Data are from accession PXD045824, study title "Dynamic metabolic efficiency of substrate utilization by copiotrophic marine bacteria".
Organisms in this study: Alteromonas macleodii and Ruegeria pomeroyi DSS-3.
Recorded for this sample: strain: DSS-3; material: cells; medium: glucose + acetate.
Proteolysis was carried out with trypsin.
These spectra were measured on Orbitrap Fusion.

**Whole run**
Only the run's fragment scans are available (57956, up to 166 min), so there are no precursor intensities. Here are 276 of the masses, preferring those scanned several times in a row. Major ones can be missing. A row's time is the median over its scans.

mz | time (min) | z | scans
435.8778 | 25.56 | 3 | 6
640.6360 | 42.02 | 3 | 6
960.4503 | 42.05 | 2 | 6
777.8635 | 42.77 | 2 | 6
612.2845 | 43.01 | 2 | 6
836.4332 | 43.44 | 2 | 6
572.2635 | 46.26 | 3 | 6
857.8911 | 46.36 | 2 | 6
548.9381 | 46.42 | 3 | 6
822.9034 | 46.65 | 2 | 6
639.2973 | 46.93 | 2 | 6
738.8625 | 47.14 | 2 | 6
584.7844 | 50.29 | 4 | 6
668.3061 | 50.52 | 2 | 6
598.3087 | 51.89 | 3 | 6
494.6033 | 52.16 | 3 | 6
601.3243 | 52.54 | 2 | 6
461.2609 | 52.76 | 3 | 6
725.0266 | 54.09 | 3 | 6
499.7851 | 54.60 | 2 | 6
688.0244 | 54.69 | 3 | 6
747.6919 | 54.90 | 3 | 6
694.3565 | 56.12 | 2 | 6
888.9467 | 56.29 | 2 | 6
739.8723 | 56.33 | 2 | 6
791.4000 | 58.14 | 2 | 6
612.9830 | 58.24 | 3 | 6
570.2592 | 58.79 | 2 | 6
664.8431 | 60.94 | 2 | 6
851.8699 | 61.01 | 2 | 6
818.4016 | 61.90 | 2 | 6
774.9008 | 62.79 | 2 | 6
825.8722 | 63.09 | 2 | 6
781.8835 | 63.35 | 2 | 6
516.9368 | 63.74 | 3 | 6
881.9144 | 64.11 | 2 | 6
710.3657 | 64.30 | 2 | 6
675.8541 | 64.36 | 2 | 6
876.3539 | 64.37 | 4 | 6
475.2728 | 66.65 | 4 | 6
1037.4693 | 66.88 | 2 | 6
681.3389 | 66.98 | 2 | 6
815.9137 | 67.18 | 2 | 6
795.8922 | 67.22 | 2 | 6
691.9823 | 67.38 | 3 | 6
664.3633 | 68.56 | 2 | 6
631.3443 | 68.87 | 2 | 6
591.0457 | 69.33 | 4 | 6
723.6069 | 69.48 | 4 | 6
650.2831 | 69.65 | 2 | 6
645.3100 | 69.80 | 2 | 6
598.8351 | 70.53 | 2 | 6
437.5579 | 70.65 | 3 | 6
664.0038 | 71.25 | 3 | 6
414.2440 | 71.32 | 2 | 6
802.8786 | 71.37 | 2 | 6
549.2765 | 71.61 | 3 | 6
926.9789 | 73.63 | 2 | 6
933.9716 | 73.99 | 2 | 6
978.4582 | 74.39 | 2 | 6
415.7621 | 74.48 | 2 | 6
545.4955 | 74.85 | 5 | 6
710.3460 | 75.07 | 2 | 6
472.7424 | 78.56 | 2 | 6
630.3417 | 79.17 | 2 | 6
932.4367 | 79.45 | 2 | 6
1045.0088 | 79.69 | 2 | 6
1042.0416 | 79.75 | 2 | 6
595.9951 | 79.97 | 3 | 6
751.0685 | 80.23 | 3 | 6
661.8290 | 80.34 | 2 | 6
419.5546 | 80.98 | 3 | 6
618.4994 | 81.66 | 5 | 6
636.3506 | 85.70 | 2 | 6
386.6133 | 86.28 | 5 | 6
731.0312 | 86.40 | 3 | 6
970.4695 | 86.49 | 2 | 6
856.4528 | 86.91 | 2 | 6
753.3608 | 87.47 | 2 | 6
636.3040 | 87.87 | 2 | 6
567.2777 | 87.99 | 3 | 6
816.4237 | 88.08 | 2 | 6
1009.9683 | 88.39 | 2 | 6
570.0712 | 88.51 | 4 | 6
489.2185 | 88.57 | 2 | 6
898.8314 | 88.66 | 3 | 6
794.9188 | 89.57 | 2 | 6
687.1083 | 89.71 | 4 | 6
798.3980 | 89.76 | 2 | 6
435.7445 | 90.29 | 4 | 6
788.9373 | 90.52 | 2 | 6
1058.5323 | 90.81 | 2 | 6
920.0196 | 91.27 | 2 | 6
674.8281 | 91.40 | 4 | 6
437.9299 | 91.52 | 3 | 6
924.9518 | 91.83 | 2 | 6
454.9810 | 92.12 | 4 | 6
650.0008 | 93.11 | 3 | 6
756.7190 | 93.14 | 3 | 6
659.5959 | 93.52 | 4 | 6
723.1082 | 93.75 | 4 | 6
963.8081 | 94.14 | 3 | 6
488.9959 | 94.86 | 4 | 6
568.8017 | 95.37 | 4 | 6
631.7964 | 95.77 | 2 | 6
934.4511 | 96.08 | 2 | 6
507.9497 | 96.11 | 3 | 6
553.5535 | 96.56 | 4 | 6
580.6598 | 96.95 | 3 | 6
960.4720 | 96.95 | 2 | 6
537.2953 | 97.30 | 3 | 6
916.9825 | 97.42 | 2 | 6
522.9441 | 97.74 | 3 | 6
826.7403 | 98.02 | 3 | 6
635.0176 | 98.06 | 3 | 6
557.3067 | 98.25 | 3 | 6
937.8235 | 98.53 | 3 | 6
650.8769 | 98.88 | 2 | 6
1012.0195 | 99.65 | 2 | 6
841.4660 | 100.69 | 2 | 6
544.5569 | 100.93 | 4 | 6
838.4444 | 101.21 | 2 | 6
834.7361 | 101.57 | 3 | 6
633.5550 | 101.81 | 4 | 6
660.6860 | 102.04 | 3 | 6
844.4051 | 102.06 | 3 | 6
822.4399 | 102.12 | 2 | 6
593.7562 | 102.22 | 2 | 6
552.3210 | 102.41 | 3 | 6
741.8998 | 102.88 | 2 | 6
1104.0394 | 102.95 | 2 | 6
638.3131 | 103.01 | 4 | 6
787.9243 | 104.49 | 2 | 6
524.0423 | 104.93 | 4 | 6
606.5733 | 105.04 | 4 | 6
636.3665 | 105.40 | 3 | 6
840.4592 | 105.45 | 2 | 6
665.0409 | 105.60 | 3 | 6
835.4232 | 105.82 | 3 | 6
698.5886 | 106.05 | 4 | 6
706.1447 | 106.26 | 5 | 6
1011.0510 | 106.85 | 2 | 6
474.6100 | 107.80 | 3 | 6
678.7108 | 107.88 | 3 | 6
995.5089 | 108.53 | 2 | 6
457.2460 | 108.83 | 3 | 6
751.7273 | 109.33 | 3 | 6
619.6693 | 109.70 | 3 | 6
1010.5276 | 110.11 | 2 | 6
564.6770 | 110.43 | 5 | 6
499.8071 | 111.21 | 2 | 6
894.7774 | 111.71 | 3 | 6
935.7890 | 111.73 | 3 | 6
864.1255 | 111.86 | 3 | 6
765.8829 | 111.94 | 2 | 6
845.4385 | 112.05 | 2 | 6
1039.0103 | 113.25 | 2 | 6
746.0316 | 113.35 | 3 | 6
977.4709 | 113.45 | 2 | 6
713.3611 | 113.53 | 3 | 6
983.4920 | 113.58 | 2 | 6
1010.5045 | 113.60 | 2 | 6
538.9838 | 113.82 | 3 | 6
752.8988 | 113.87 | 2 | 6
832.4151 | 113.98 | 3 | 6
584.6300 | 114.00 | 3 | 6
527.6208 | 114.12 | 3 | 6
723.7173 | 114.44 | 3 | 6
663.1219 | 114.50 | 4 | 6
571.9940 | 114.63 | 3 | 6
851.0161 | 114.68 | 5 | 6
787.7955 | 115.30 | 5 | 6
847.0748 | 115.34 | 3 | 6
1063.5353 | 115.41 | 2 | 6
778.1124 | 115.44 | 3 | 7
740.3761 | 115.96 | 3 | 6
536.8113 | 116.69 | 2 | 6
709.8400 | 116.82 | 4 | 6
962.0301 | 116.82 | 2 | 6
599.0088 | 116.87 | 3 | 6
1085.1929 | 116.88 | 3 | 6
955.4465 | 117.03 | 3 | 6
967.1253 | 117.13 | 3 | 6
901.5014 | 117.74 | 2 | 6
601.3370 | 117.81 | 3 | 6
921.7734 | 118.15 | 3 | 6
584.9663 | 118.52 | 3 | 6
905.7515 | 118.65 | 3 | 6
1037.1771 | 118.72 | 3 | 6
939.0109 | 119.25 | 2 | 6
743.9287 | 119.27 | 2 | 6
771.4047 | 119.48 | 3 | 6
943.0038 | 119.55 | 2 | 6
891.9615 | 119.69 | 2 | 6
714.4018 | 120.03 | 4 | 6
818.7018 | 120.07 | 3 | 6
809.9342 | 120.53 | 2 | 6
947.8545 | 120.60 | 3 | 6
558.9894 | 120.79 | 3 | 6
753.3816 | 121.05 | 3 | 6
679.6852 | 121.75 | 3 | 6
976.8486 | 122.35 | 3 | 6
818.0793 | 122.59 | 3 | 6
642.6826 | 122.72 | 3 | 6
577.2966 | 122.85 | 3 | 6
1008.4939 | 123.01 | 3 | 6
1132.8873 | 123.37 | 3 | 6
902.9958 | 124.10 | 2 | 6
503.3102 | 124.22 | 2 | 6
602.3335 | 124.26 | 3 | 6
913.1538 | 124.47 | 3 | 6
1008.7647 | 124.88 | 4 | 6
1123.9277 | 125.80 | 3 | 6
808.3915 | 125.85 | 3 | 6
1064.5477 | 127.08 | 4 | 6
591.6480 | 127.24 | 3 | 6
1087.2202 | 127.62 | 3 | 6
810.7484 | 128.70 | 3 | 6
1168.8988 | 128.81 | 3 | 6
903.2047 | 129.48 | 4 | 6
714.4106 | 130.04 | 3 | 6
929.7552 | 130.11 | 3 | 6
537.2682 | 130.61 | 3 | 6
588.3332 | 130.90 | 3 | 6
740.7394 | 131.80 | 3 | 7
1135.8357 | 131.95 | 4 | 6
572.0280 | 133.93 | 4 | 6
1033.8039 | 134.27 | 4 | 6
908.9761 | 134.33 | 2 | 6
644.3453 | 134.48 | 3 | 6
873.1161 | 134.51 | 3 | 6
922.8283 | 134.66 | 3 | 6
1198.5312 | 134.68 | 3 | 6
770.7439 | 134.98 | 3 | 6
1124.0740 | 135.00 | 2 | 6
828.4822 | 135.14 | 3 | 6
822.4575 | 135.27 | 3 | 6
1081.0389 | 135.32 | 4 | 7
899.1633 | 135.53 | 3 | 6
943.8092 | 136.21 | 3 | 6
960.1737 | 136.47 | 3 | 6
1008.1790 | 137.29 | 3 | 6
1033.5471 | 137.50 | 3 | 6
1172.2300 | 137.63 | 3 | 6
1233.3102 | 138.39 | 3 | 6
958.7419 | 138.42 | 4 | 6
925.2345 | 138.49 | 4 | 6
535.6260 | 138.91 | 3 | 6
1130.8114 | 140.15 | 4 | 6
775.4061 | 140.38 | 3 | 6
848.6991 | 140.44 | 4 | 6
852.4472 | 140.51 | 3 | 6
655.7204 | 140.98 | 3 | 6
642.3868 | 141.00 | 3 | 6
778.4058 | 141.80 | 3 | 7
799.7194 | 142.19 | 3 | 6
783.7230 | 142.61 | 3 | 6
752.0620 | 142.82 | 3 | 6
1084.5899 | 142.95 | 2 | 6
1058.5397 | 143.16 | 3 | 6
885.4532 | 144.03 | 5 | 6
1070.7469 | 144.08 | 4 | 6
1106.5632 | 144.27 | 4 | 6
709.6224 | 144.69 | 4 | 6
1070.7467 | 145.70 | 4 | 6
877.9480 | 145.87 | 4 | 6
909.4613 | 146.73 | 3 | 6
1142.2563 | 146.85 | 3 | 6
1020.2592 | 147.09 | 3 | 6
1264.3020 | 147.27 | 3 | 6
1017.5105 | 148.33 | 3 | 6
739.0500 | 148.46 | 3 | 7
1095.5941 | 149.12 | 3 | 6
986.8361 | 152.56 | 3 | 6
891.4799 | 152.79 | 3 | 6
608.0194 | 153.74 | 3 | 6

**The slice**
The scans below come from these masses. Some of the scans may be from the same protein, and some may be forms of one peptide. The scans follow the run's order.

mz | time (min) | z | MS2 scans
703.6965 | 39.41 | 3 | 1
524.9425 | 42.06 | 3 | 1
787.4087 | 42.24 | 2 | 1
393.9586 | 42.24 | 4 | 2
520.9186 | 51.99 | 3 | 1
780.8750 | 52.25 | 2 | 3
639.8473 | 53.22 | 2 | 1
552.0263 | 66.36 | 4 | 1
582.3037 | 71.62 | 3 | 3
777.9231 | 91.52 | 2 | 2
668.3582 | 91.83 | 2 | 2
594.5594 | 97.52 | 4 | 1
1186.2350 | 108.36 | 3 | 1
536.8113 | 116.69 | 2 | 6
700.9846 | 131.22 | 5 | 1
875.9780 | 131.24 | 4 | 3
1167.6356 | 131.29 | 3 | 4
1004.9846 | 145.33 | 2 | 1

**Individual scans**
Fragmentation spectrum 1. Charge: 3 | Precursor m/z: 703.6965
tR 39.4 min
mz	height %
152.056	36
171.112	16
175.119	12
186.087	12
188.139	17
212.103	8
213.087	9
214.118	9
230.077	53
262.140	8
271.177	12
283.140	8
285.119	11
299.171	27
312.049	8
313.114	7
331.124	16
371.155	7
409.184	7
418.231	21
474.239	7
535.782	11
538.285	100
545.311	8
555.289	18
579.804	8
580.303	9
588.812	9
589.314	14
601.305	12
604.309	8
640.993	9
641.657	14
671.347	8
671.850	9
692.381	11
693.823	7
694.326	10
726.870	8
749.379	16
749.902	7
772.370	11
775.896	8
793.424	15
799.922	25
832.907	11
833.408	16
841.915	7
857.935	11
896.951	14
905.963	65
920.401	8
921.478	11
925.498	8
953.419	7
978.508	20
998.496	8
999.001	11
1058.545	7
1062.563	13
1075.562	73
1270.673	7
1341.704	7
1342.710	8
Candidates, best first:
* IGQPDTGVAAHHELKHGVDK (99%)
Annotated peaks: y2 = 262.140; y4 = 418.231; y5 = 555.289; y8 = 925.498; y9 = 1062.563; y11 = 1270.673; y12 = 1341.704; y12++ = 671.347; y15++ = 799.922; y17++ = 905.963; y17+++ = 604.309; y19++ = 998.496; b2 = 171.112; b3 = 299.171; y17-H2O++ = 896.951; a3 = 271.177; int. GQP = 283.140; int. PDTG = 371.155; int. HGVD = 409.184; y12++ isotope = 671.850; y19++ isotope = 999.001; y12 isotope = 1342.710

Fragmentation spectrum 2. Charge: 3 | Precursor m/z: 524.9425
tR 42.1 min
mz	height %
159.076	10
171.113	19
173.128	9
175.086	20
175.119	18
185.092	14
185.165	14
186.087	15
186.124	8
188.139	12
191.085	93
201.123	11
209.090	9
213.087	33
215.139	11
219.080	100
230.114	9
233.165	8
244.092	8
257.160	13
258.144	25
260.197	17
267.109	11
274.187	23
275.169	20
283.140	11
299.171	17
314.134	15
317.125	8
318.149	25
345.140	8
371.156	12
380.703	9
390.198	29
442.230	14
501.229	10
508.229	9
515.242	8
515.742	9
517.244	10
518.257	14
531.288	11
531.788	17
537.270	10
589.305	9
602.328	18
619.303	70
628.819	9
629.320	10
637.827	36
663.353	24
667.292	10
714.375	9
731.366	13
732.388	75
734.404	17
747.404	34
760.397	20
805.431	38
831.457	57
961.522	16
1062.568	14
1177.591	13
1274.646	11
Compared with scan 1, this peptide measures about 536.26 Da lighter. Shared peaks include that scan's b2 and b3. Shifted by that mass, divided by the ion's charge: scan 1's y12 to 805.431 (y7 here), y15++ to 531.788 (y10++ here), y17++ to 637.827 (y12++ here).
Candidates, best first:
* IGQPDTGVAAHHELK (99%)
Annotated peaks: y2 = 260.197; y5 = 663.353; y7 = 805.431; y9 = 961.522; y10 = 1062.568; y10++ = 531.788; y11 = 1177.591; y11++ = 589.305; y12 = 1274.646; y12++ = 637.827; b2 = 171.113; b3 = 299.171; y12-H2O++ = 628.819; y12-NH3++ = 629.320; int. TGV = 258.144; int. GQP = 283.140; int. PDT = 314.134; int. PDTG = 371.156
Further peaks fit a co-eluting peptide: SMVLTQDQK (2+), giving b2 = 219.080; y2 = 275.169; b3 = 318.149; y3 = 390.198; y4 = 518.257; y5 = 619.303; y6 = 732.388; y7 = 831.457

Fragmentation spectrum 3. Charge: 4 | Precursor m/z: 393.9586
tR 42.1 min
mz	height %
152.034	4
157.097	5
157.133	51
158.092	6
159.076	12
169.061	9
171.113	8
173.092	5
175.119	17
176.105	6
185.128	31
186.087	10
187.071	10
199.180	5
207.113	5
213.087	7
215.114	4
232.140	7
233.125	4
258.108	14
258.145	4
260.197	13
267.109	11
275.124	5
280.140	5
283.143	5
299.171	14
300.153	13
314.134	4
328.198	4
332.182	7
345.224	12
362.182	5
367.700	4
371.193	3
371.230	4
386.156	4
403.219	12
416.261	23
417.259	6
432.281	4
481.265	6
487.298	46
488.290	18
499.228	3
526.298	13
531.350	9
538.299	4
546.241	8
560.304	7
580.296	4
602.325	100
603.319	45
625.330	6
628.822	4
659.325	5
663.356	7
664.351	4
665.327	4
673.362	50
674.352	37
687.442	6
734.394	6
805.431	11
Same neutral mass as scan 2, at another charge and at about the same time. Shared peaks include scan 2's b2, b3, y2, y5 and y7.
Candidates, best first:
* IGQPDTGVAAHHELK (99%)
Annotated peaks: y2 = 260.197; y4 = 526.298; y4+++ = 176.105; y5 = 663.356; y5++ = 332.182; y6 = 734.394; y6++ = 367.700; y7 = 805.431; y7++ = 403.219; y9++ = 481.265; b2 = 171.113; b3 = 299.171; y3-H2O = 371.230; y11-H2O++ = 580.296; y12-H2O++ = 628.822
Further peaks fit a co-eluting peptide: LADAALGR (2+), giving y1 = 175.119; b2 = 185.128; y2 = 232.140; b3 = 300.153; y3 = 345.224; b4 = 371.193; y4 = 416.261; y5 = 487.298; y6 = 602.325; y7 = 673.362

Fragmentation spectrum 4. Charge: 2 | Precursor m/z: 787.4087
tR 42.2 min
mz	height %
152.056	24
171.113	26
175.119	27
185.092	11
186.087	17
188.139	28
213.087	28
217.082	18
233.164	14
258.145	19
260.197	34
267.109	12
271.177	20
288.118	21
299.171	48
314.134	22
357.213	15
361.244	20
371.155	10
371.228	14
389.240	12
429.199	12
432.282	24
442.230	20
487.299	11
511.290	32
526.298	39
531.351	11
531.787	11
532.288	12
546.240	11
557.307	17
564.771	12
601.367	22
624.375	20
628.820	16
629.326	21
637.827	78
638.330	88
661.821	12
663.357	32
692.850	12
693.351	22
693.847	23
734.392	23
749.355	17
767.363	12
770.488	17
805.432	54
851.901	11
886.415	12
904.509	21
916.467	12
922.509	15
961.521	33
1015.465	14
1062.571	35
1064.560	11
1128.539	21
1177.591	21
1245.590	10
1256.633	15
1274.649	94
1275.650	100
Candidates, best first:
* IGQPDTGVAAHHELK selected as M+1 (99%)
Annotated peaks: y2 = 260.197; y3 = 389.240; y4 = 526.298; y5 = 663.357; y6 = 734.392; y7 = 805.432; y9 = 961.521; y10 = 1062.571; y10++ = 531.787; y11 = 1177.591; y12 = 1274.649; y12++ = 637.827; b2 = 171.113; b3 = 299.171; y3-H2O = 371.228; y12-H2O = 1256.633; y12-H2O++ = 628.820; y13-H2O++ = 692.850; a3 = 271.177; int. PD-CO = 185.092; int. GQ = 186.087; int. PD = 213.087; int. DT = 217.082; int. TGV = 258.145; int. HE = 267.109; int. PDT = 314.134; int. PDTG = 371.155; y10++ isotope = 532.288; y12-H2O++ isotope = 629.326; y12++ isotope = 638.330; y13-H2O++ isotope = 693.351; y13-H2O++ 2nd isotope = 693.847; y12 isotope = 1275.650

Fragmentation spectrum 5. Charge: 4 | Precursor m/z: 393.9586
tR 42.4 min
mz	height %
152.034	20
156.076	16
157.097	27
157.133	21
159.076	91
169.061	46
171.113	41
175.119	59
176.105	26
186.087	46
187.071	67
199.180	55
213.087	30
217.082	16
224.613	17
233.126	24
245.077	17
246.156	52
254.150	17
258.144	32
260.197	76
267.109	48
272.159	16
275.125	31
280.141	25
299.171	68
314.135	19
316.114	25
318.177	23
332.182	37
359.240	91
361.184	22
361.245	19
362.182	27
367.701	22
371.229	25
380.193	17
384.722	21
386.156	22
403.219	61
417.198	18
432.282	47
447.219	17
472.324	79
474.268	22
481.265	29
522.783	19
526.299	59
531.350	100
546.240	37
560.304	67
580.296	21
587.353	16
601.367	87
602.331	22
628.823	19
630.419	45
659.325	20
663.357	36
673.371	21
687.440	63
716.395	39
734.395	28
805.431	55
Same precursor as scan 3 and at about the same time. Shared peaks include scan 3's y4+++, y5, y5++, y6, y6++, y7, y7++ and y9++.
Candidates, best first:
* IGQPDTGVAAHHELK (99%)
Annotated peaks: y2 = 260.197; y4 = 526.299; y4+++ = 176.105; y5 = 663.357; y5++ = 332.182; y6 = 734.395; y6++ = 367.701; y7 = 805.431; y7++ = 403.219; y9++ = 481.265; b2 = 171.113; b3 = 299.171; y3-H2O = 371.229; y10-H2O++ = 522.783; y11-H2O++ = 580.296; y12-H2O++ = 628.823; int. TGV = 258.144; int. AAH = 280.141; int. PDT = 314.135; int. HEL-H2O = 362.182; int. HEL = 380.193; int. AAHH = 417.198

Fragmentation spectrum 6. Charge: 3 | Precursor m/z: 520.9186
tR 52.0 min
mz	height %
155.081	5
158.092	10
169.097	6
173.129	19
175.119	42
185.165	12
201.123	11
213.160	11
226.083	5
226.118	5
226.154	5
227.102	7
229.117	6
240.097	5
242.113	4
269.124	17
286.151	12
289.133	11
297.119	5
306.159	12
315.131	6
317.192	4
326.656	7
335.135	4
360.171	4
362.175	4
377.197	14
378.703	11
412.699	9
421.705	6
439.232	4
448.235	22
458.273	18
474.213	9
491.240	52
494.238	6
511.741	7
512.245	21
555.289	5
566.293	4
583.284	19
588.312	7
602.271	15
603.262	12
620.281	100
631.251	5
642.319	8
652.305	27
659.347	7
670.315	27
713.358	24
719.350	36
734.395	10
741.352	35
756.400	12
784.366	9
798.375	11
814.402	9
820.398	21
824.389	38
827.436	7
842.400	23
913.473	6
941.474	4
Candidates, best first:
* ERPEASATVENAMR (99%)
Annotated peaks: y1 = 175.119; y2 = 306.159; y3 = 377.197; y4 = 491.240; y5 = 620.281; y6 = 719.350; y7 = 820.398; b2 = 286.151; b4 = 512.245; b5 = 583.284; b6 = 670.315; b7 = 741.352; b8 = 842.400; b8++ = 421.705; b9 = 941.474; y1-NH3 = 158.092; y2-NH3 = 289.133; y3-NH3 = 360.171; y4-NH3 = 474.213; y5-H2O = 602.271; b2-NH3 = 269.124; b4-H2O = 494.238; b6-H2O = 652.305; b6-H2O++ = 326.656; b7-H2O++ = 362.175; b8-H2O = 824.389; b8-H2O++ = 412.699; a5 = 555.289; a6 = 642.319; a7 = 713.358; a8 = 814.402; a9 = 913.473; int. TV-CO = 173.129; int. TV = 201.123; int. PE = 227.102; int. VE = 229.117; int. ENA-H2O = 297.119; int. ENA = 315.131
Further peaks fit a co-eluting peptide: LVAPAGVDAAR (2+), giving b2 = 213.160; y3 = 317.192; y6 = 588.312; y7 = 659.347; y8 = 756.400; y9 = 827.436

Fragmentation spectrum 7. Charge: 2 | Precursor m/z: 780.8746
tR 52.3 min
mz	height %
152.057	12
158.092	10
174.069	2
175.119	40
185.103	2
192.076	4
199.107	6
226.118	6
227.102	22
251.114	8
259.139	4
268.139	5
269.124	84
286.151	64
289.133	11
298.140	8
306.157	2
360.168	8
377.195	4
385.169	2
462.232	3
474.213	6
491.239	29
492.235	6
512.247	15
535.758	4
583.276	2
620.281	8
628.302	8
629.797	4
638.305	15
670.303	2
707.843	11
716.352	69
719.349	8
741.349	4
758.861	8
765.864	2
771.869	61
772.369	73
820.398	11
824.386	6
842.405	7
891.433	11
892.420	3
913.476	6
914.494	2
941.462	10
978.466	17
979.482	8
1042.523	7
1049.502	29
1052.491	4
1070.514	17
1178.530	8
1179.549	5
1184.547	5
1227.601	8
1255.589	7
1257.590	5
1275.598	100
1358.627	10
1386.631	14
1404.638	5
The same neutral mass as scan 6, at another charge and at about the same time. The peaks in common include that scan's b9, y1, y2, y3, y4, y5, y6 and y7.
Candidates, best first:
* ERPEASATVENAMR (99%)
Annotated peaks: y1 = 175.119; y2 = 306.157; y3 = 377.195; y4 = 491.239; y5 = 620.281; y6 = 719.349; y7 = 820.398; y8 = 891.433; y9 = 978.466; y10 = 1049.502; y11 = 1178.530; y12 = 1275.598; y12++ = 638.305; y13++ = 716.352; b2 = 286.151; b4 = 512.247; b5 = 583.276; b7 = 741.349; b8 = 842.405; b9 = 941.462; b10 = 1070.514; b10++ = 535.758; b11 = 1184.547; b12 = 1255.589; b12++ = 628.302; b13 = 1386.631; y1-NH3 = 158.092; y2-NH3 = 289.133; y3-NH3 = 360.168; y4-NH3 = 474.213; y12-H2O = 1257.590; y12-NH3++ = 629.797; y13-NH3++ = 707.843; b2-H2O = 268.139; b2-NH3 = 269.124; b8-H2O = 824.386; b9-H2O++ = 462.232; b10-H2O = 1052.491; a9 = 913.476; a12 = 1227.601; a13 = 1358.627; p-H2O++ = 771.869; p-NH3++ = 772.369; int. PE-CO = 199.107; int. PE = 227.102; int. PEA = 298.140; int. PEAS = 385.169

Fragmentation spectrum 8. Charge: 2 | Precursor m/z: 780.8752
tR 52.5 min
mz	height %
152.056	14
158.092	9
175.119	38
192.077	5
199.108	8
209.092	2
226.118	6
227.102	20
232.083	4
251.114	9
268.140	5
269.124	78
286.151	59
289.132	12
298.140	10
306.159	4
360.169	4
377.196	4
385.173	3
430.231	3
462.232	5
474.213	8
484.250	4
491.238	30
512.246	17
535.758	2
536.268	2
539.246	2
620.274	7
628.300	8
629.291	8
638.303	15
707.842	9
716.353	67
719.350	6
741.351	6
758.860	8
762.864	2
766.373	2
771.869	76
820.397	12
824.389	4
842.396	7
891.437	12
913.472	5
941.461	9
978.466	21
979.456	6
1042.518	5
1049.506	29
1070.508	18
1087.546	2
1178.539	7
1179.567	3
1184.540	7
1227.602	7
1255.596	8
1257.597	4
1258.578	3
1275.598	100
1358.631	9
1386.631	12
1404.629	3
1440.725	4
The same precursor as scan 7 and at about the same time. The peaks in common include scan 7's y7, y8, y9, y10, y11, y12, y12++ and y13++.
Candidates, best first:
* ERPEASATVENAMR (99%)
Annotated peaks: y1 = 175.119; y2 = 306.159; y3 = 377.196; y4 = 491.238; y6 = 719.350; y7 = 820.397; y8 = 891.437; y9 = 978.466; y10 = 1049.506; y11 = 1178.539; y12 = 1275.598; y12++ = 638.303; y13++ = 716.353; b2 = 286.151; b4 = 512.246; b7 = 741.351; b8 = 842.396; b9 = 941.461; b10 = 1070.508; b10++ = 535.758; b12 = 1255.596; b12++ = 628.300; b13 = 1386.631; y1-NH3 = 158.092; y2-NH3 = 289.132; y3-NH3 = 360.169; y4-NH3 = 474.213; y12-H2O = 1257.597; y12-NH3 = 1258.578; y12-H2O++ = 629.291; y13-NH3++ = 707.842; b2-H2O = 268.140; b2-NH3 = 269.124; b8-H2O = 824.389; b9-H2O++ = 462.232; a4 = 484.250; a9 = 913.472; a10 = 1042.518; a12 = 1227.602; a13 = 1358.631; p-H2O++ = 771.869; int. PE-CO = 199.108; int. PE-H2O = 209.092; int. PE = 227.102; int. PEA = 298.140; int. PEAS = 385.173

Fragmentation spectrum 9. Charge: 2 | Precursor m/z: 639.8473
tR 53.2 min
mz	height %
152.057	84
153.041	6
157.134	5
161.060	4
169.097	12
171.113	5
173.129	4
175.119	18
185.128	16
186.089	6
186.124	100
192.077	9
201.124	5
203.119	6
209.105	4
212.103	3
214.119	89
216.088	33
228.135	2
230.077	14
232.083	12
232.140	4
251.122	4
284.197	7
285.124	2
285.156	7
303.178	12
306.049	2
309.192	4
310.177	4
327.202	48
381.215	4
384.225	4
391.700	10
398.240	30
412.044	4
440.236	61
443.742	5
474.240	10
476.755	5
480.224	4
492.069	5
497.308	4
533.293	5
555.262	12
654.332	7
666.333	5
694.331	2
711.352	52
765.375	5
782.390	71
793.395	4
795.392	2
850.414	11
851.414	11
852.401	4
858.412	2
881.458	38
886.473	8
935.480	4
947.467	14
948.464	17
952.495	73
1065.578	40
Candidates, best first:
* NVIAVAGVDHAGR (99%)
Annotated peaks: y1 = 175.119; y2 = 232.140; y3 = 303.178; y4 = 440.236; y5 = 555.262; y6 = 654.332; y7 = 711.352; y8 = 782.390; y8++ = 391.700; y9 = 881.458; y10 = 952.495; y10++ = 476.755; y11 = 1065.578; y11++ = 533.293; b2 = 214.119; b3 = 327.202; b4 = 398.240; b5 = 497.308; y7-NH3 = 694.331; b3-H2O = 309.192; b3-NH3 = 310.177; b4-NH3 = 381.215; a2 = 186.124; int. IA-CO = 157.134; int. AV = 171.113; int. IA = 185.128; int. HA = 209.105; int. VAG = 228.135; int. VIA = 284.197

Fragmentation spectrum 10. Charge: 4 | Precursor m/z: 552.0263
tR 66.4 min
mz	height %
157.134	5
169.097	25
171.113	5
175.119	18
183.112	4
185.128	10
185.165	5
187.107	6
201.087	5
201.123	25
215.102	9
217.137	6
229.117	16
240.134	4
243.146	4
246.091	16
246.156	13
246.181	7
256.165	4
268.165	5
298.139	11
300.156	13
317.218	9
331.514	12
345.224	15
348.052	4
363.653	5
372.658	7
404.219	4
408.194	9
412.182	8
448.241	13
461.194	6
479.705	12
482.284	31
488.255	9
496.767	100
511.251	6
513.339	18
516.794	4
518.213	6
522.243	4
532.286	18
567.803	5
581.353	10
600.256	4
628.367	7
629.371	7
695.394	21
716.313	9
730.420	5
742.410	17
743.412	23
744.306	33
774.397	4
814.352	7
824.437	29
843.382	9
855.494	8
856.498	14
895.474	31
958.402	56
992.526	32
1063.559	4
Candidates, best first:
* GSC[+57.0215]RGPEVDIAAPAENVHVAR (99%)
Annotated peaks: y1 = 175.119; y2 = 246.156; y3 = 345.224; y4 = 482.284; y5 = 581.353; y6 = 695.394; y7 = 824.437; y8 = 895.474; y8++ = 448.241; y9 = 992.526; y9++ = 496.767; y9+++ = 331.514; y10 = 1063.559; y10++ = 532.286; y11++ = 567.803; b4 = 461.194; b5 = 518.213; b7 = 744.306; b7++ = 372.658; b8 = 843.382; b9 = 958.402; b9++ = 479.705; y9-NH3++ = 488.255; b7-H2O++ = 363.653; a7 = 716.313; int. IA-CO = 157.134; int. AP = 169.097; int. VA = 171.113; int. IA = 185.128; int. VD-CO = 187.107; int. AE = 201.087; int. EV-CO = 201.123; int. VD = 215.102; int. EV = 229.117; int. AAP = 240.134; int. IAA = 256.165; int. PAE = 298.139; int. DIA = 300.156; int. PAEN = 412.182; int. PAENV = 511.251
Further peaks fit a co-eluting peptide: GGMLNDPVAVK (2+), giving b3 = 246.091; y2 = 246.181; y3 = 317.218; y5 = 513.339; y6 = 628.367; y7 = 742.410; y8 = 855.494

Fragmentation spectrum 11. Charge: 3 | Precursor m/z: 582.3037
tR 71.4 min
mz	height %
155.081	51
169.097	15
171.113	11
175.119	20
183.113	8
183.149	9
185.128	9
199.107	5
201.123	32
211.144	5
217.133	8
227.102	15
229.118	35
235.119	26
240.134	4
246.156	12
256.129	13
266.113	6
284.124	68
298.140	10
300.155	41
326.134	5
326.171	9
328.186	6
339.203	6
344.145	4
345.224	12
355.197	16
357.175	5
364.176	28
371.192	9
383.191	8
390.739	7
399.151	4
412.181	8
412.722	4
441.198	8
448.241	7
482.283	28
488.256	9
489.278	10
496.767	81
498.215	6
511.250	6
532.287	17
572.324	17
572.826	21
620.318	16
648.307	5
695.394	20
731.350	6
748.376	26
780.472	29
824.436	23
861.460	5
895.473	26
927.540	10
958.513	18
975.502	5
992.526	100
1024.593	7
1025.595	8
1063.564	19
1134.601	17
Relative to scan 10, this peptide measures about 460.19 Da lighter. Shared peaks include scan 10's y6, y7, y8, y8++, y9, y9++, y10 and y10++. Moved by the same mass: that scan's b7 to 284.124 (b3 here), b8 to 383.191 (b4 here), b9 to 498.215 (b5 here).
Candidates, best first:
* GPEVDIAAPAENVHVAR (99%)
Annotated peaks: y1 = 175.119; y2 = 246.156; y3 = 345.224; y4 = 482.283; y6 = 695.394; y7 = 824.436; y7++ = 412.722; y8 = 895.473; y8++ = 448.241; y9 = 992.526; y9++ = 496.767; y10 = 1063.564; y10++ = 532.287; y11 = 1134.601; b2 = 155.081; b3 = 284.124; b4 = 383.191; b5 = 498.215; y9-NH3 = 975.502; y9-NH3++ = 488.256; b3-H2O = 266.113; a3 = 256.129; a4 = 355.197; int. AP = 169.097; int. VA = 171.113; int. IA = 185.128; int. PE-CO = 199.107; int. EV-CO = 201.123; int. PE = 227.102; int. EV = 229.118; int. AAP = 240.134; int. PAE = 298.140; int. DIA = 300.155; int. EVD-H2O = 326.134; int. PEV = 326.171; int. VDI = 328.186; int. EVD = 344.145; int. DIAA = 371.192; int. PAEN = 412.181; int. PEVD = 441.198; int. PAENV = 511.250; int. PAENVH = 648.307

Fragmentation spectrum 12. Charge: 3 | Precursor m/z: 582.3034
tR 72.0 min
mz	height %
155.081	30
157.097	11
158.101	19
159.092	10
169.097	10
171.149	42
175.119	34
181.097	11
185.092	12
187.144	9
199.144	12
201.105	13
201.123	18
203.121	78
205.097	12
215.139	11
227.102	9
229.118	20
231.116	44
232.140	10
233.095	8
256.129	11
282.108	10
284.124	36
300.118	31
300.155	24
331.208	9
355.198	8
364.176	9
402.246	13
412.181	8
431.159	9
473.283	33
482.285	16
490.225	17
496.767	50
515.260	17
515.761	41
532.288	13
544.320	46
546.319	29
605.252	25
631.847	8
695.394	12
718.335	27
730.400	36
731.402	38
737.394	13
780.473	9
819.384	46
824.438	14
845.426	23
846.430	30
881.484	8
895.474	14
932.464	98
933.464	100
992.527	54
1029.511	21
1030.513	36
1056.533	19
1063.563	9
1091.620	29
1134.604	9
Same precursor as scan 11. Recurring here: scan 11's y6, y7, y8, y9, y9++, y10, y10++ and y11.
Candidates, best first:
* GPEVDIAAPAENVHVAR (99%)
Annotated peaks: y1 = 175.119; y4 = 482.285; y6 = 695.394; y7 = 824.438; y8 = 895.474; y9 = 992.527; y9++ = 496.767; y10 = 1063.563; y10++ = 532.288; y11 = 1134.604; b2 = 155.081; b3 = 284.124; a3 = 256.129; int. DIA = 300.155; int. PAEN = 412.181
Further peaks fit a co-eluting peptide: MPSDWAAAGVR (2+), giving y3 = 331.208; y4 = 402.246; b4 = 431.159; y5 = 473.283; y6 = 544.320; y7 = 730.400; y8 = 845.426; y9 = 932.464; y10 = 1029.511

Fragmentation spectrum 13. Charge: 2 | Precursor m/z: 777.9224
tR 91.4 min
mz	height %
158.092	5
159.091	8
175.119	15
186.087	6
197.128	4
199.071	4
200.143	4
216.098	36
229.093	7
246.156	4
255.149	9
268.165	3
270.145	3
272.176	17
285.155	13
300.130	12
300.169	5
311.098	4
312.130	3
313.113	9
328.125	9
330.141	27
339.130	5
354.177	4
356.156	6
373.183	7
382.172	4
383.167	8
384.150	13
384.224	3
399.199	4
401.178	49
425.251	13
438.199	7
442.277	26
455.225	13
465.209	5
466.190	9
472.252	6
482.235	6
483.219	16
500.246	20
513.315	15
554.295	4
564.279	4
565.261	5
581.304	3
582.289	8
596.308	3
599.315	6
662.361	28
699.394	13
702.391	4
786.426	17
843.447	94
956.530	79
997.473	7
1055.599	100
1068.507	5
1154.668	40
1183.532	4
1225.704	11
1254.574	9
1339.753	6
Candidates, best first:
* TNNAVVIGSWAPVAR (99%)
Annotated peaks: y1 = 175.119; y2 = 246.156; y4 = 442.277; y5 = 513.315; y6 = 699.394; y7 = 786.426; y8 = 843.447; y9 = 956.530; y10 = 1055.599; y11 = 1154.668; y12 = 1225.704; y13 = 1339.753; b2 = 216.098; b3 = 330.141; b4 = 401.178; b5 = 500.246; b6 = 599.315; y1-NH3 = 158.092; y4-NH3 = 425.251; b2-NH3 = 199.071; b3-H2O = 312.130; b3-NH3 = 313.113; b4-H2O = 383.167; b4-NH3 = 384.150; b5-H2O = 482.235; b5-NH3 = 483.219; b6-H2O = 581.304; b6-NH3 = 582.289; a4 = 373.183; a5 = 472.252; int. NA = 186.087; int. PV = 197.128; int. NN = 229.093; int. APV = 268.165; int. NAV = 285.155; int. NNA = 300.130; int. NAVV = 384.224; int. NNAV = 399.199; imm(W) = 159.091

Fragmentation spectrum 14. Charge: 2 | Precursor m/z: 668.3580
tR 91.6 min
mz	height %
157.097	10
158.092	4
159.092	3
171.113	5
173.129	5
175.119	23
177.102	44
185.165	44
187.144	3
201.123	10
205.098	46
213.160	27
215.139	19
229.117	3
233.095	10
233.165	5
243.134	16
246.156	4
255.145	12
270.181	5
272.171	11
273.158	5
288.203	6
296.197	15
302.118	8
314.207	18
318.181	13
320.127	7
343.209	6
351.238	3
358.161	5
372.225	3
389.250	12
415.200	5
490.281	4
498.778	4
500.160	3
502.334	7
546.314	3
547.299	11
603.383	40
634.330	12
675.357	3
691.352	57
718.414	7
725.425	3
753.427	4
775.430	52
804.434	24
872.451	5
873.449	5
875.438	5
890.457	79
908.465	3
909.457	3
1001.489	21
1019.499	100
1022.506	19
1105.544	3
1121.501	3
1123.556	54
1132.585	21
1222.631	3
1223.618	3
Candidates, best first:
* IVTMSLGSGFAPR (99%)
Annotated peaks: y1 = 175.119; y2 = 272.171; y3 = 343.209; y4 = 490.281; y5 = 547.299; y6 = 634.330; y7 = 691.352; y8 = 804.434; y10 = 1022.506; y11 = 1123.556; y12 = 1222.631; b2 = 213.160; b3 = 314.207; y1-NH3 = 158.092; y2-NH3 = 255.145; y9-H2O = 873.449; y11-H2O = 1105.544; b3-H2O = 296.197; a2 = 185.165; int. TMS-H2O = 302.118; int. TMS = 320.127
Further peaks fit a co-eluting peptide: GFIEDGDTLTLR (2+), giving b2 = 205.098; y2 = 288.203; b3 = 318.181; y3 = 389.250; y4 = 502.334; y5 = 603.383; y6 = 718.414; y7 = 775.430; y8 = 890.457; y9 = 1019.499; y10 = 1132.585

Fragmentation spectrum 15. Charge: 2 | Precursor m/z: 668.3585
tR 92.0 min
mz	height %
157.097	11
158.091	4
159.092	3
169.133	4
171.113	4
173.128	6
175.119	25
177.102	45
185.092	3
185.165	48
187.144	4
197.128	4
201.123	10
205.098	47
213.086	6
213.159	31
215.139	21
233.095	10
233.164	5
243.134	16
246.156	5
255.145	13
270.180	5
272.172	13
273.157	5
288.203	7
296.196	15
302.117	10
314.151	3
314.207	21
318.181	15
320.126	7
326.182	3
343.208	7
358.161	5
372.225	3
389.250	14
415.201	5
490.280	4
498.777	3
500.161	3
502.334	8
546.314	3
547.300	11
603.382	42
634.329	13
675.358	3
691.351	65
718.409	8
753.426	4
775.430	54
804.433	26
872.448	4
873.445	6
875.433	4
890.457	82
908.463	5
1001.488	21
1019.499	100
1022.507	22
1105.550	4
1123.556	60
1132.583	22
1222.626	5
Same precursor as scan 14 and at about the same time. Recurring here: scan 14's y4, y5, y6, y7, y8, y10, y11 and y12.
Candidates, best first:
* IVTMSLGSGFAPR (99%)
Annotated peaks: y1 = 175.119; y2 = 272.172; y3 = 343.208; y4 = 490.280; y5 = 547.300; y6 = 634.329; y7 = 691.351; y8 = 804.433; y10 = 1022.507; y11 = 1123.556; y12 = 1222.626; b2 = 213.159; b3 = 314.207; y1-NH3 = 158.091; y2-NH3 = 255.145; y3-NH3 = 326.182; y11-H2O = 1105.550; b3-H2O = 296.196; a2 = 185.165; int. TMS-H2O = 302.117; int. TMS = 320.126
Further peaks fit a co-eluting peptide: GFIEDGDTLTLR (2+), giving b2 = 205.098; y2 = 288.203; b3 = 318.181; y3 = 389.250; y4 = 502.334; y5 = 603.382; y6 = 718.409; y7 = 775.430; y8 = 890.457; y9 = 1019.499; y10 = 1132.583

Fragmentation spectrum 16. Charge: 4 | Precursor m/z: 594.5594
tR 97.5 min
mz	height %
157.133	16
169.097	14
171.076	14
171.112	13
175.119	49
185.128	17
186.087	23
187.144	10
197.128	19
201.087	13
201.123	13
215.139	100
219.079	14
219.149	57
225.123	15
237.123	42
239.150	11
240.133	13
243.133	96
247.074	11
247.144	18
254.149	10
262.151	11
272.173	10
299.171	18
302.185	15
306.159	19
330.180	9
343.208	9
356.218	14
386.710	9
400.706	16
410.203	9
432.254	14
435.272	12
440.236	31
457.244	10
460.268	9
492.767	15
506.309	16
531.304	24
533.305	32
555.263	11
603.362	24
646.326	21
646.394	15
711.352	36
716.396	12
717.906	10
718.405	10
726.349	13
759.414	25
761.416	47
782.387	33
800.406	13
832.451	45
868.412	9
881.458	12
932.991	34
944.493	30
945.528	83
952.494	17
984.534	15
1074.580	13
Relative to scan 9, this peptide measures about 1096.53 Da heavier. Shared peaks include that scan's y1, y4, y5, y7, y8, y9 and y10.
Candidates, best first:
* FVTYPAFDRNVIAVAGVDHAGR (90%)
Annotated peaks: y1 = 175.119; y4 = 440.236; y5 = 555.263; y7 = 711.352; y8 = 782.387; y9 = 881.458; y10 = 952.494; y14++ = 717.906; y18++ = 932.991; b2 = 247.144; b3-H2O = 330.180; a2 = 219.149; int. AVAG = 299.171; y14++ isotope = 718.405
Further peaks fit a co-eluting peptide: IELADLTGISR (2+), giving b2 = 243.133; y2 = 262.151; b3 = 356.218; y4 = 432.254; y5 = 533.305; y7 = 761.416; y8 = 832.451; y10 = 1074.580

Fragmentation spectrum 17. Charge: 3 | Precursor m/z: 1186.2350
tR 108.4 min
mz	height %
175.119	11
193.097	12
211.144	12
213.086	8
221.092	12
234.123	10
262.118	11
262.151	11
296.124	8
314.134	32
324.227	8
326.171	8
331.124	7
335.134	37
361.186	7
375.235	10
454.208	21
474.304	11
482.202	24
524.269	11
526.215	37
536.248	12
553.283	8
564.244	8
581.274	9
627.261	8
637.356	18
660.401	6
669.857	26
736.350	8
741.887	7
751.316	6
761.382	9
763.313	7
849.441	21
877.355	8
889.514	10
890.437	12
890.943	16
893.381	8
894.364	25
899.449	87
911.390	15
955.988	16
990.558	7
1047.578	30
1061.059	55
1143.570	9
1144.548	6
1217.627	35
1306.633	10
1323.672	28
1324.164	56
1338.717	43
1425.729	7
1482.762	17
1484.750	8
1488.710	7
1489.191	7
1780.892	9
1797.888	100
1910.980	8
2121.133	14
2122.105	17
Candidates, best first:
* GYNFVDNTPDPTDPLLPSMGSPGHGTGTASVVISR (99%)
Annotated peaks: y1 = 175.119; y2 = 262.151; y3 = 375.235; y4 = 474.304; y6 = 660.401; y9 = 889.514; y10 = 990.558; y11 = 1047.578; y14 = 1338.717; y14++ = 669.857; y15 = 1425.729; y16 = 1482.762; y16++ = 741.887; y19 = 1797.888; y19++ = 899.449; y20 = 1910.980; y20++ = 955.988; y22 = 2121.133; y22++ = 1061.059; y25++ = 1217.627; y27++ = 1323.672; y30++ = 1488.710; b2 = 221.092; b3 = 335.134; b4 = 482.202; b5 = 581.274; b8 = 911.390; y19-H2O++ = 890.437; y19-NH3++ = 890.943; b5-NH3 = 564.244; b8-H2O = 893.381; b8-NH3 = 894.364; a2 = 193.097; a4 = 454.208; int. PL = 211.144; int. PD = 213.086; int. NF-CO = 234.123; int. NF = 262.118; int. TPD-H2O = 296.124; int. TPD = 314.134; int. PLL = 324.227; int. DPL = 326.171; int. DNT = 331.124; int. NFV = 361.186; int. PTDPL = 524.269; int. PDPTD = 526.215; int. PTDPLL = 637.356; y27++ isotope = 1324.164

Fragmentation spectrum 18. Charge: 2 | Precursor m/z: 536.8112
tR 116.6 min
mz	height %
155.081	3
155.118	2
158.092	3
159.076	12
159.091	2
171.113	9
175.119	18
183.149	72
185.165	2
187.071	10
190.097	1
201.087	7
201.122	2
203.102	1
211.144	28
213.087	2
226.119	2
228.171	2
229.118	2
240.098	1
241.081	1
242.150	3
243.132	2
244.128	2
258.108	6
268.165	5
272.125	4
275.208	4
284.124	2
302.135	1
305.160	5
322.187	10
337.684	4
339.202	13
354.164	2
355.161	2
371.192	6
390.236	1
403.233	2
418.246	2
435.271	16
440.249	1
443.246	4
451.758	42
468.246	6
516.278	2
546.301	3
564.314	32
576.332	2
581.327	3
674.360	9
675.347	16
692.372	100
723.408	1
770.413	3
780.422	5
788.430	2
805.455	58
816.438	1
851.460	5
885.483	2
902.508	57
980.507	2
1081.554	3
Candidates, best first:
* GLPLQELFR (99%)
Annotated peaks: y1 = 175.119; y2 = 322.187; y3 = 435.271; y4 = 564.314; y5 = 692.372; y6 = 805.455; y6++ = 403.233; y7 = 902.508; y7++ = 451.758; b2 = 171.113; b3 = 268.165; y1-NH3 = 158.092; y2-NH3 = 305.160; y3-NH3 = 418.246; y4-H2O = 546.301; y5-H2O = 674.360; y5-NH3 = 675.347; y5-H2O++ = 337.684; y6-NH3 = 788.430; y7-NH3 = 885.483; y7-NH3++ = 443.246; int. LP-CO = 183.149; int. LP = 211.144; int. QE-H2O = 240.098; int. LQ = 242.150; int. EL = 243.132; int. QE = 258.108; int. PLQ = 339.202; int. LQE = 371.192; int. PLQE = 468.246; int. PLQEL = 581.327

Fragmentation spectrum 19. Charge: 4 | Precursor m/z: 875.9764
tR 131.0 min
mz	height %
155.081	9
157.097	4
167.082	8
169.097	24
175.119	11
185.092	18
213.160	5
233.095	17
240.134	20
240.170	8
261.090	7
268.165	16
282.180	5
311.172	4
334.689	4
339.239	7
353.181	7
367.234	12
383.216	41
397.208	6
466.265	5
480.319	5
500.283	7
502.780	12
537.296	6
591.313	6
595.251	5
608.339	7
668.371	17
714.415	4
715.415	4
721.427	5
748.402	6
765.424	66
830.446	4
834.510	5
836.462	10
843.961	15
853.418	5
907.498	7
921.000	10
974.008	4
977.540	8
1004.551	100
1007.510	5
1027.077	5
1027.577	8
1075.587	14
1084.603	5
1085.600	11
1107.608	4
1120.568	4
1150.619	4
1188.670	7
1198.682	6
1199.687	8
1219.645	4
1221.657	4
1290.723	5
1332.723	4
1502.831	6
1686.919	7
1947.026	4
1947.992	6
Candidates, best first:
* EMPSPALAALLGDRQPLGEPGLVLAPAAPPAPLDR (90%)
Annotated peaks: y1 = 175.119; y4 = 500.283; y6 = 668.371; y6++ = 334.689; y7 = 765.424; y7++ = 383.216; y8 = 836.462; y9 = 907.498; y10 = 1004.551; y10++ = 502.780; y11 = 1075.587; y12 = 1188.670; b2 = 261.090; b19++ = 974.008; y7-NH3 = 748.402; b6-H2O = 595.251; a2 = 233.095; int. PG = 155.081; int. PS-CO = 157.097; int. PS-H2O = 167.082; int. PA = 169.097; int. PS = 185.092; int. LV = 213.160; int. APA = 240.134; int. PLG = 268.165; int. PAL = 282.180; int. APAA = 311.172; int. PSPA = 353.181; int. PGLV = 367.234; int. PLGE = 397.208; int. PSPAL = 466.265; int. PGLVL = 480.319; int. PPAPLD = 591.313

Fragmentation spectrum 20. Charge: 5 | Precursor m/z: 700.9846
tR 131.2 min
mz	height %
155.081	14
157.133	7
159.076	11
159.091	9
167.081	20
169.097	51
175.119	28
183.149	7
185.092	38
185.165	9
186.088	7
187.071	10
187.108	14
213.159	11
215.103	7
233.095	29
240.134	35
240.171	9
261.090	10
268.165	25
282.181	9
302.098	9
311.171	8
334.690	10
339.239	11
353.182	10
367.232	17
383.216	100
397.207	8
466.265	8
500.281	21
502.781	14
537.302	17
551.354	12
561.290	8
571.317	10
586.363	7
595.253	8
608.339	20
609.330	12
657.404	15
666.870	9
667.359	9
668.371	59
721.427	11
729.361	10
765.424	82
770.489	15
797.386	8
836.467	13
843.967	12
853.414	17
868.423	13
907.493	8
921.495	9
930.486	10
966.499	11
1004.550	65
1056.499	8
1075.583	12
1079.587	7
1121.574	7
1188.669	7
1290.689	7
Same neutral mass as scan 19, at another charge and at about the same time. Recurring here: that scan's y7, y7++, y8, y9, y10, y10++, y11 and y12.
Candidates, best first:
* EMPSPALAALLGDRQPLGEPGLVLAPAAPPAPLDR (90%)
Annotated peaks: y1 = 175.119; y4 = 500.281; y5 = 571.317; y6 = 668.371; y6++ = 334.690; y7 = 765.424; y7++ = 383.216; y8 = 836.467; y9 = 907.493; y10 = 1004.550; y10++ = 502.781; y11 = 1075.583; y12 = 1188.669; b2 = 261.090; b8 = 797.386; b9 = 868.423; b6-H2O = 595.253; a2 = 233.095; int. PG = 155.081; int. GE-CO = 159.076; int. PS-H2O = 167.081; int. PA = 169.097; int. PS = 185.092; int. LV-CO = 185.165; int. GE = 187.071; int. LV = 213.159; int. APA = 240.134; int. PLG = 268.165; int. PAL = 282.181; int. APAA = 311.171; int. PSPA = 353.182; int. PGLV = 367.232; int. PLGE = 397.207; int. PSPAL = 466.265; int. PSPALA = 537.302; int. PGLVLA = 551.354

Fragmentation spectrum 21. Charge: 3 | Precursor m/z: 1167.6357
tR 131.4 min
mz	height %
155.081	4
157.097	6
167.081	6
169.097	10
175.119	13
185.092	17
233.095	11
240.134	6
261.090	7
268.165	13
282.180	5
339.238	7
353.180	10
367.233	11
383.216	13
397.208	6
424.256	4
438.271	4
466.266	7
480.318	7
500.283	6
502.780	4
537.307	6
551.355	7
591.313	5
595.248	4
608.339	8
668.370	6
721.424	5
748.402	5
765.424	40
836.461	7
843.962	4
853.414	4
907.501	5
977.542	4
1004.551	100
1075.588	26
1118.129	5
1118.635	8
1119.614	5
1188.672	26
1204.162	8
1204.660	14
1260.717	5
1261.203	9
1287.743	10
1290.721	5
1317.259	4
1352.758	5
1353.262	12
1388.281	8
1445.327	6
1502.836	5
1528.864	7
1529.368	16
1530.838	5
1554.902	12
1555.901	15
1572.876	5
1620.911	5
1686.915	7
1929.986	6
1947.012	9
Same neutral mass as scan 20, in a different charge state and at about the same time. The peaks in common include that scan's y7, y7++, y8, y9, y10, y10++, y11 and y12.
Candidates, best first:
* EMPSPALAALLGDRQPLGEPGLVLAPAAPPAPLDR (99%)
Annotated peaks: y1 = 175.119; y4 = 500.283; y6 = 668.370; y7 = 765.424; y7++ = 383.216; y8 = 836.461; y9 = 907.501; y10 = 1004.551; y10++ = 502.780; y11 = 1075.588; y12 = 1188.672; y13 = 1287.743; y16 = 1554.902; y22++ = 1118.129; y24++ = 1204.162; y27++ = 1352.758; y28++ = 1388.281; y31++ = 1528.864; y33++ = 1620.911; b2 = 261.090; b19 = 1947.012; y7-NH3 = 748.402; b6-H2O = 595.248; b19-NH3 = 1929.986; b24-H2O++ = 1204.660; a2 = 233.095; int. PG = 155.081; int. PS-CO = 157.097; int. PS-H2O = 167.081; int. PA = 169.097; int. PS = 185.092; int. APA = 240.134; int. PLG = 268.165; int. PAL = 282.180; int. PSPA = 353.180; int. PGLV = 367.233; int. PLGE = 397.208; int. PALAA = 424.256; int. PSPAL = 466.266; int. PGLVL = 480.318; int. PSPALA = 537.307; int. PGLVLA = 551.355; int. PPAPLD = 591.313; y22++ isotope = 1118.635; y27++ isotope = 1353.262; y31++ isotope = 1529.368; y16 isotope = 1555.901

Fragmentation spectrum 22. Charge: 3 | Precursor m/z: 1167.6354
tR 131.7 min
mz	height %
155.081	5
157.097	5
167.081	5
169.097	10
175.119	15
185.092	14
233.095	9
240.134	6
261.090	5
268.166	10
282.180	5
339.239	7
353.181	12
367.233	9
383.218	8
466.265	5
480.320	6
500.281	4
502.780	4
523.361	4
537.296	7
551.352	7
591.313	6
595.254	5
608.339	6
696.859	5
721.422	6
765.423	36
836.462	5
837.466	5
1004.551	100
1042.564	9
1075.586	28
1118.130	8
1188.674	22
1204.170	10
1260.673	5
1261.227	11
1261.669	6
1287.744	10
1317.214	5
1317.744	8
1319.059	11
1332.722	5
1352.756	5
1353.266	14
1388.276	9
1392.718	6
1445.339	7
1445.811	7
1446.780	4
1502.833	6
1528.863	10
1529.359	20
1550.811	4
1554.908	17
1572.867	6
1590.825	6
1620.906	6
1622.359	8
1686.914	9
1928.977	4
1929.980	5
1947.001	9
The same precursor as scan 21 and at about the same time. Shared peaks include that scan's y13, y16, y22++, y24++, y27++, y28++, y31++ and y33++.
Candidates, best first:
* EMPSPALAALLGDRQPLGEPGLVLAPAAPPAPLDR (90%)
Annotated peaks: y1 = 175.119; y4 = 500.281; y7 = 765.423; y7++ = 383.218; y8 = 836.462; y10 = 1004.551; y10++ = 502.780; y11 = 1075.586; y12 = 1188.674; y13 = 1287.744; y16 = 1554.908; y22++ = 1118.130; y24++ = 1204.170; y27++ = 1352.756; y28++ = 1388.276; y31++ = 1528.863; y33++ = 1620.906; b2 = 261.090; b15 = 1550.811; b19 = 1947.001; b6-H2O = 595.254; b19-H2O = 1928.977; b19-NH3 = 1929.980; a2 = 233.095; int. PG = 155.081; int. PS-CO = 157.097; int. PS-H2O = 167.081; int. PA = 169.097; int. PS = 185.092; int. APA = 240.134; int. PLG = 268.166; int. PAL = 282.180; int. PSPA = 353.181; int. PGLV = 367.233; int. PSPAL = 466.265; int. PGLVL = 480.320; int. PGLVLA = 551.352; int. PPAPLD = 591.313; y8 isotope = 837.466; y27++ isotope = 1353.266; y31++ isotope = 1529.359

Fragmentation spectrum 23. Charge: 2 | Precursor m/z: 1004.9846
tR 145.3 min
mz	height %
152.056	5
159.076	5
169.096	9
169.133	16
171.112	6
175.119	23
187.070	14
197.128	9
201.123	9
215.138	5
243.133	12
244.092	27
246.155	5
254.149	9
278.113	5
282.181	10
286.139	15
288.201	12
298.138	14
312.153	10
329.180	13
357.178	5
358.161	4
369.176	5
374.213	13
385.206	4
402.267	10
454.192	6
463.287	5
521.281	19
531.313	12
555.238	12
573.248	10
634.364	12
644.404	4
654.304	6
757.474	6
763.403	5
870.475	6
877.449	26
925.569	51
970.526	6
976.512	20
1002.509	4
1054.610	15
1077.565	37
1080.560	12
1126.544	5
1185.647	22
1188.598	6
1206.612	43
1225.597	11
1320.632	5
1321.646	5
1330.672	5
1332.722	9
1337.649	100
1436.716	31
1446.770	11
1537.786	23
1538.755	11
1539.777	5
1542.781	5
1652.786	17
Candidates, best first:
* GEGLDTVMETVNELFQAR (99%)
Annotated peaks: y1 = 175.119; y2 = 246.155; y3 = 374.213; y4 = 521.281; y5 = 634.364; y6 = 763.403; y7 = 877.449; y8 = 976.512; y9 = 1077.565; y10 = 1206.612; y11 = 1337.649; y12 = 1436.716; y14 = 1652.786; b2 = 187.070; b3 = 244.092; b4 = 357.178; b6 = 573.248; y10-H2O = 1188.598; y11-NH3 = 1320.632; b5-H2O = 454.192; b6-H2O = 555.238; b7-H2O = 654.304; a2 = 159.076; a4 = 329.180; int. GL = 171.112; int. TV = 201.123; int. EL-CO = 215.138; int. EL = 243.133; int. GLD = 286.139; y11-NH3 isotope = 1321.646

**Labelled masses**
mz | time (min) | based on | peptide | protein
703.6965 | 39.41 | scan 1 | IGQPDTGVAAHHELKHGVDK | Serine protease, subtilase family (Q5LL24)
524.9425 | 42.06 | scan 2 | IGQPDTGVAAHHELK | Serine protease, subtilase family (Q5LL24)
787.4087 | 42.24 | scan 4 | IGQPDTGVAAHHELK selected as M+1 | Serine protease, subtilase family (Q5LL24)
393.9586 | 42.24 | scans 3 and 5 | IGQPDTGVAAHHELK | Serine protease, subtilase family (Q5LL24)
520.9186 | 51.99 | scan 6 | ERPEASATVENAMR | Serine protease, subtilase family (Q5LL24)
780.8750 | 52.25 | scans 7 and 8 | ERPEASATVENAMR | Serine protease, subtilase family (Q5LL24)
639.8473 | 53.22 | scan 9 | NVIAVAGVDHAGR | Serine protease, subtilase family (Q5LL24)
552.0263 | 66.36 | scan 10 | GSC[+57.0215]RGPEVDIAAPAENVHVAR | Serine protease, subtilase family (Q5LL24)
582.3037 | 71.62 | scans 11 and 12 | GPEVDIAAPAENVHVAR | Serine protease, subtilase family (Q5LL24)
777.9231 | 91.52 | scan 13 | TNNAVVIGSWAPVAR | Serine protease, subtilase family (Q5LL24)
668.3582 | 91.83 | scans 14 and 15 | IVTMSLGSGFAPR | Serine protease, subtilase family (Q5LL24)
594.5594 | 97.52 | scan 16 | FVTYPAFDRNVIAVAGVDHAGR | Serine protease, subtilase family (Q5LL24)
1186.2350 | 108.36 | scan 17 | GYNFVDNTPDPTDPLLPSMGSPGHGTGTASVVISR | Serine protease, subtilase family (Q5LL24)
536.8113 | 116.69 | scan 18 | GLPLQELFR | Serine protease, subtilase family (Q5LL24)
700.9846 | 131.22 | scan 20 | EMPSPALAALLGDRQPLGEPGLVLAPAAPPAPLDR | Serine protease, subtilase family (Q5LL24)
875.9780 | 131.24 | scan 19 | EMPSPALAALLGDRQPLGEPGLVLAPAAPPAPLDR | Serine protease, subtilase family (Q5LL24)
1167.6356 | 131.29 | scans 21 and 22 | EMPSPALAALLGDRQPLGEPGLVLAPAAPPAPLDR | Serine protease, subtilase family (Q5LL24)
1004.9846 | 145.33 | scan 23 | GEGLDTVMETVNELFQAR | Serine protease, subtilase family (Q5LL24)

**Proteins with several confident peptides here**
- Scans 1, 2, 3, 4, 5, 6, 7, 8, 9, 10, 11, 12, 13, 14, 15, 16, 17, 18, 19, 20, 21, 22 and 23: 13 peptides of Serine protease, subtilase family (SPOA0205, Q5LL24). These scans cover residues 162-181, 184-218, 237-251, 263-275, 301-322, 326-346, 395-403, 479-527 and 557-574 of its 921 residues.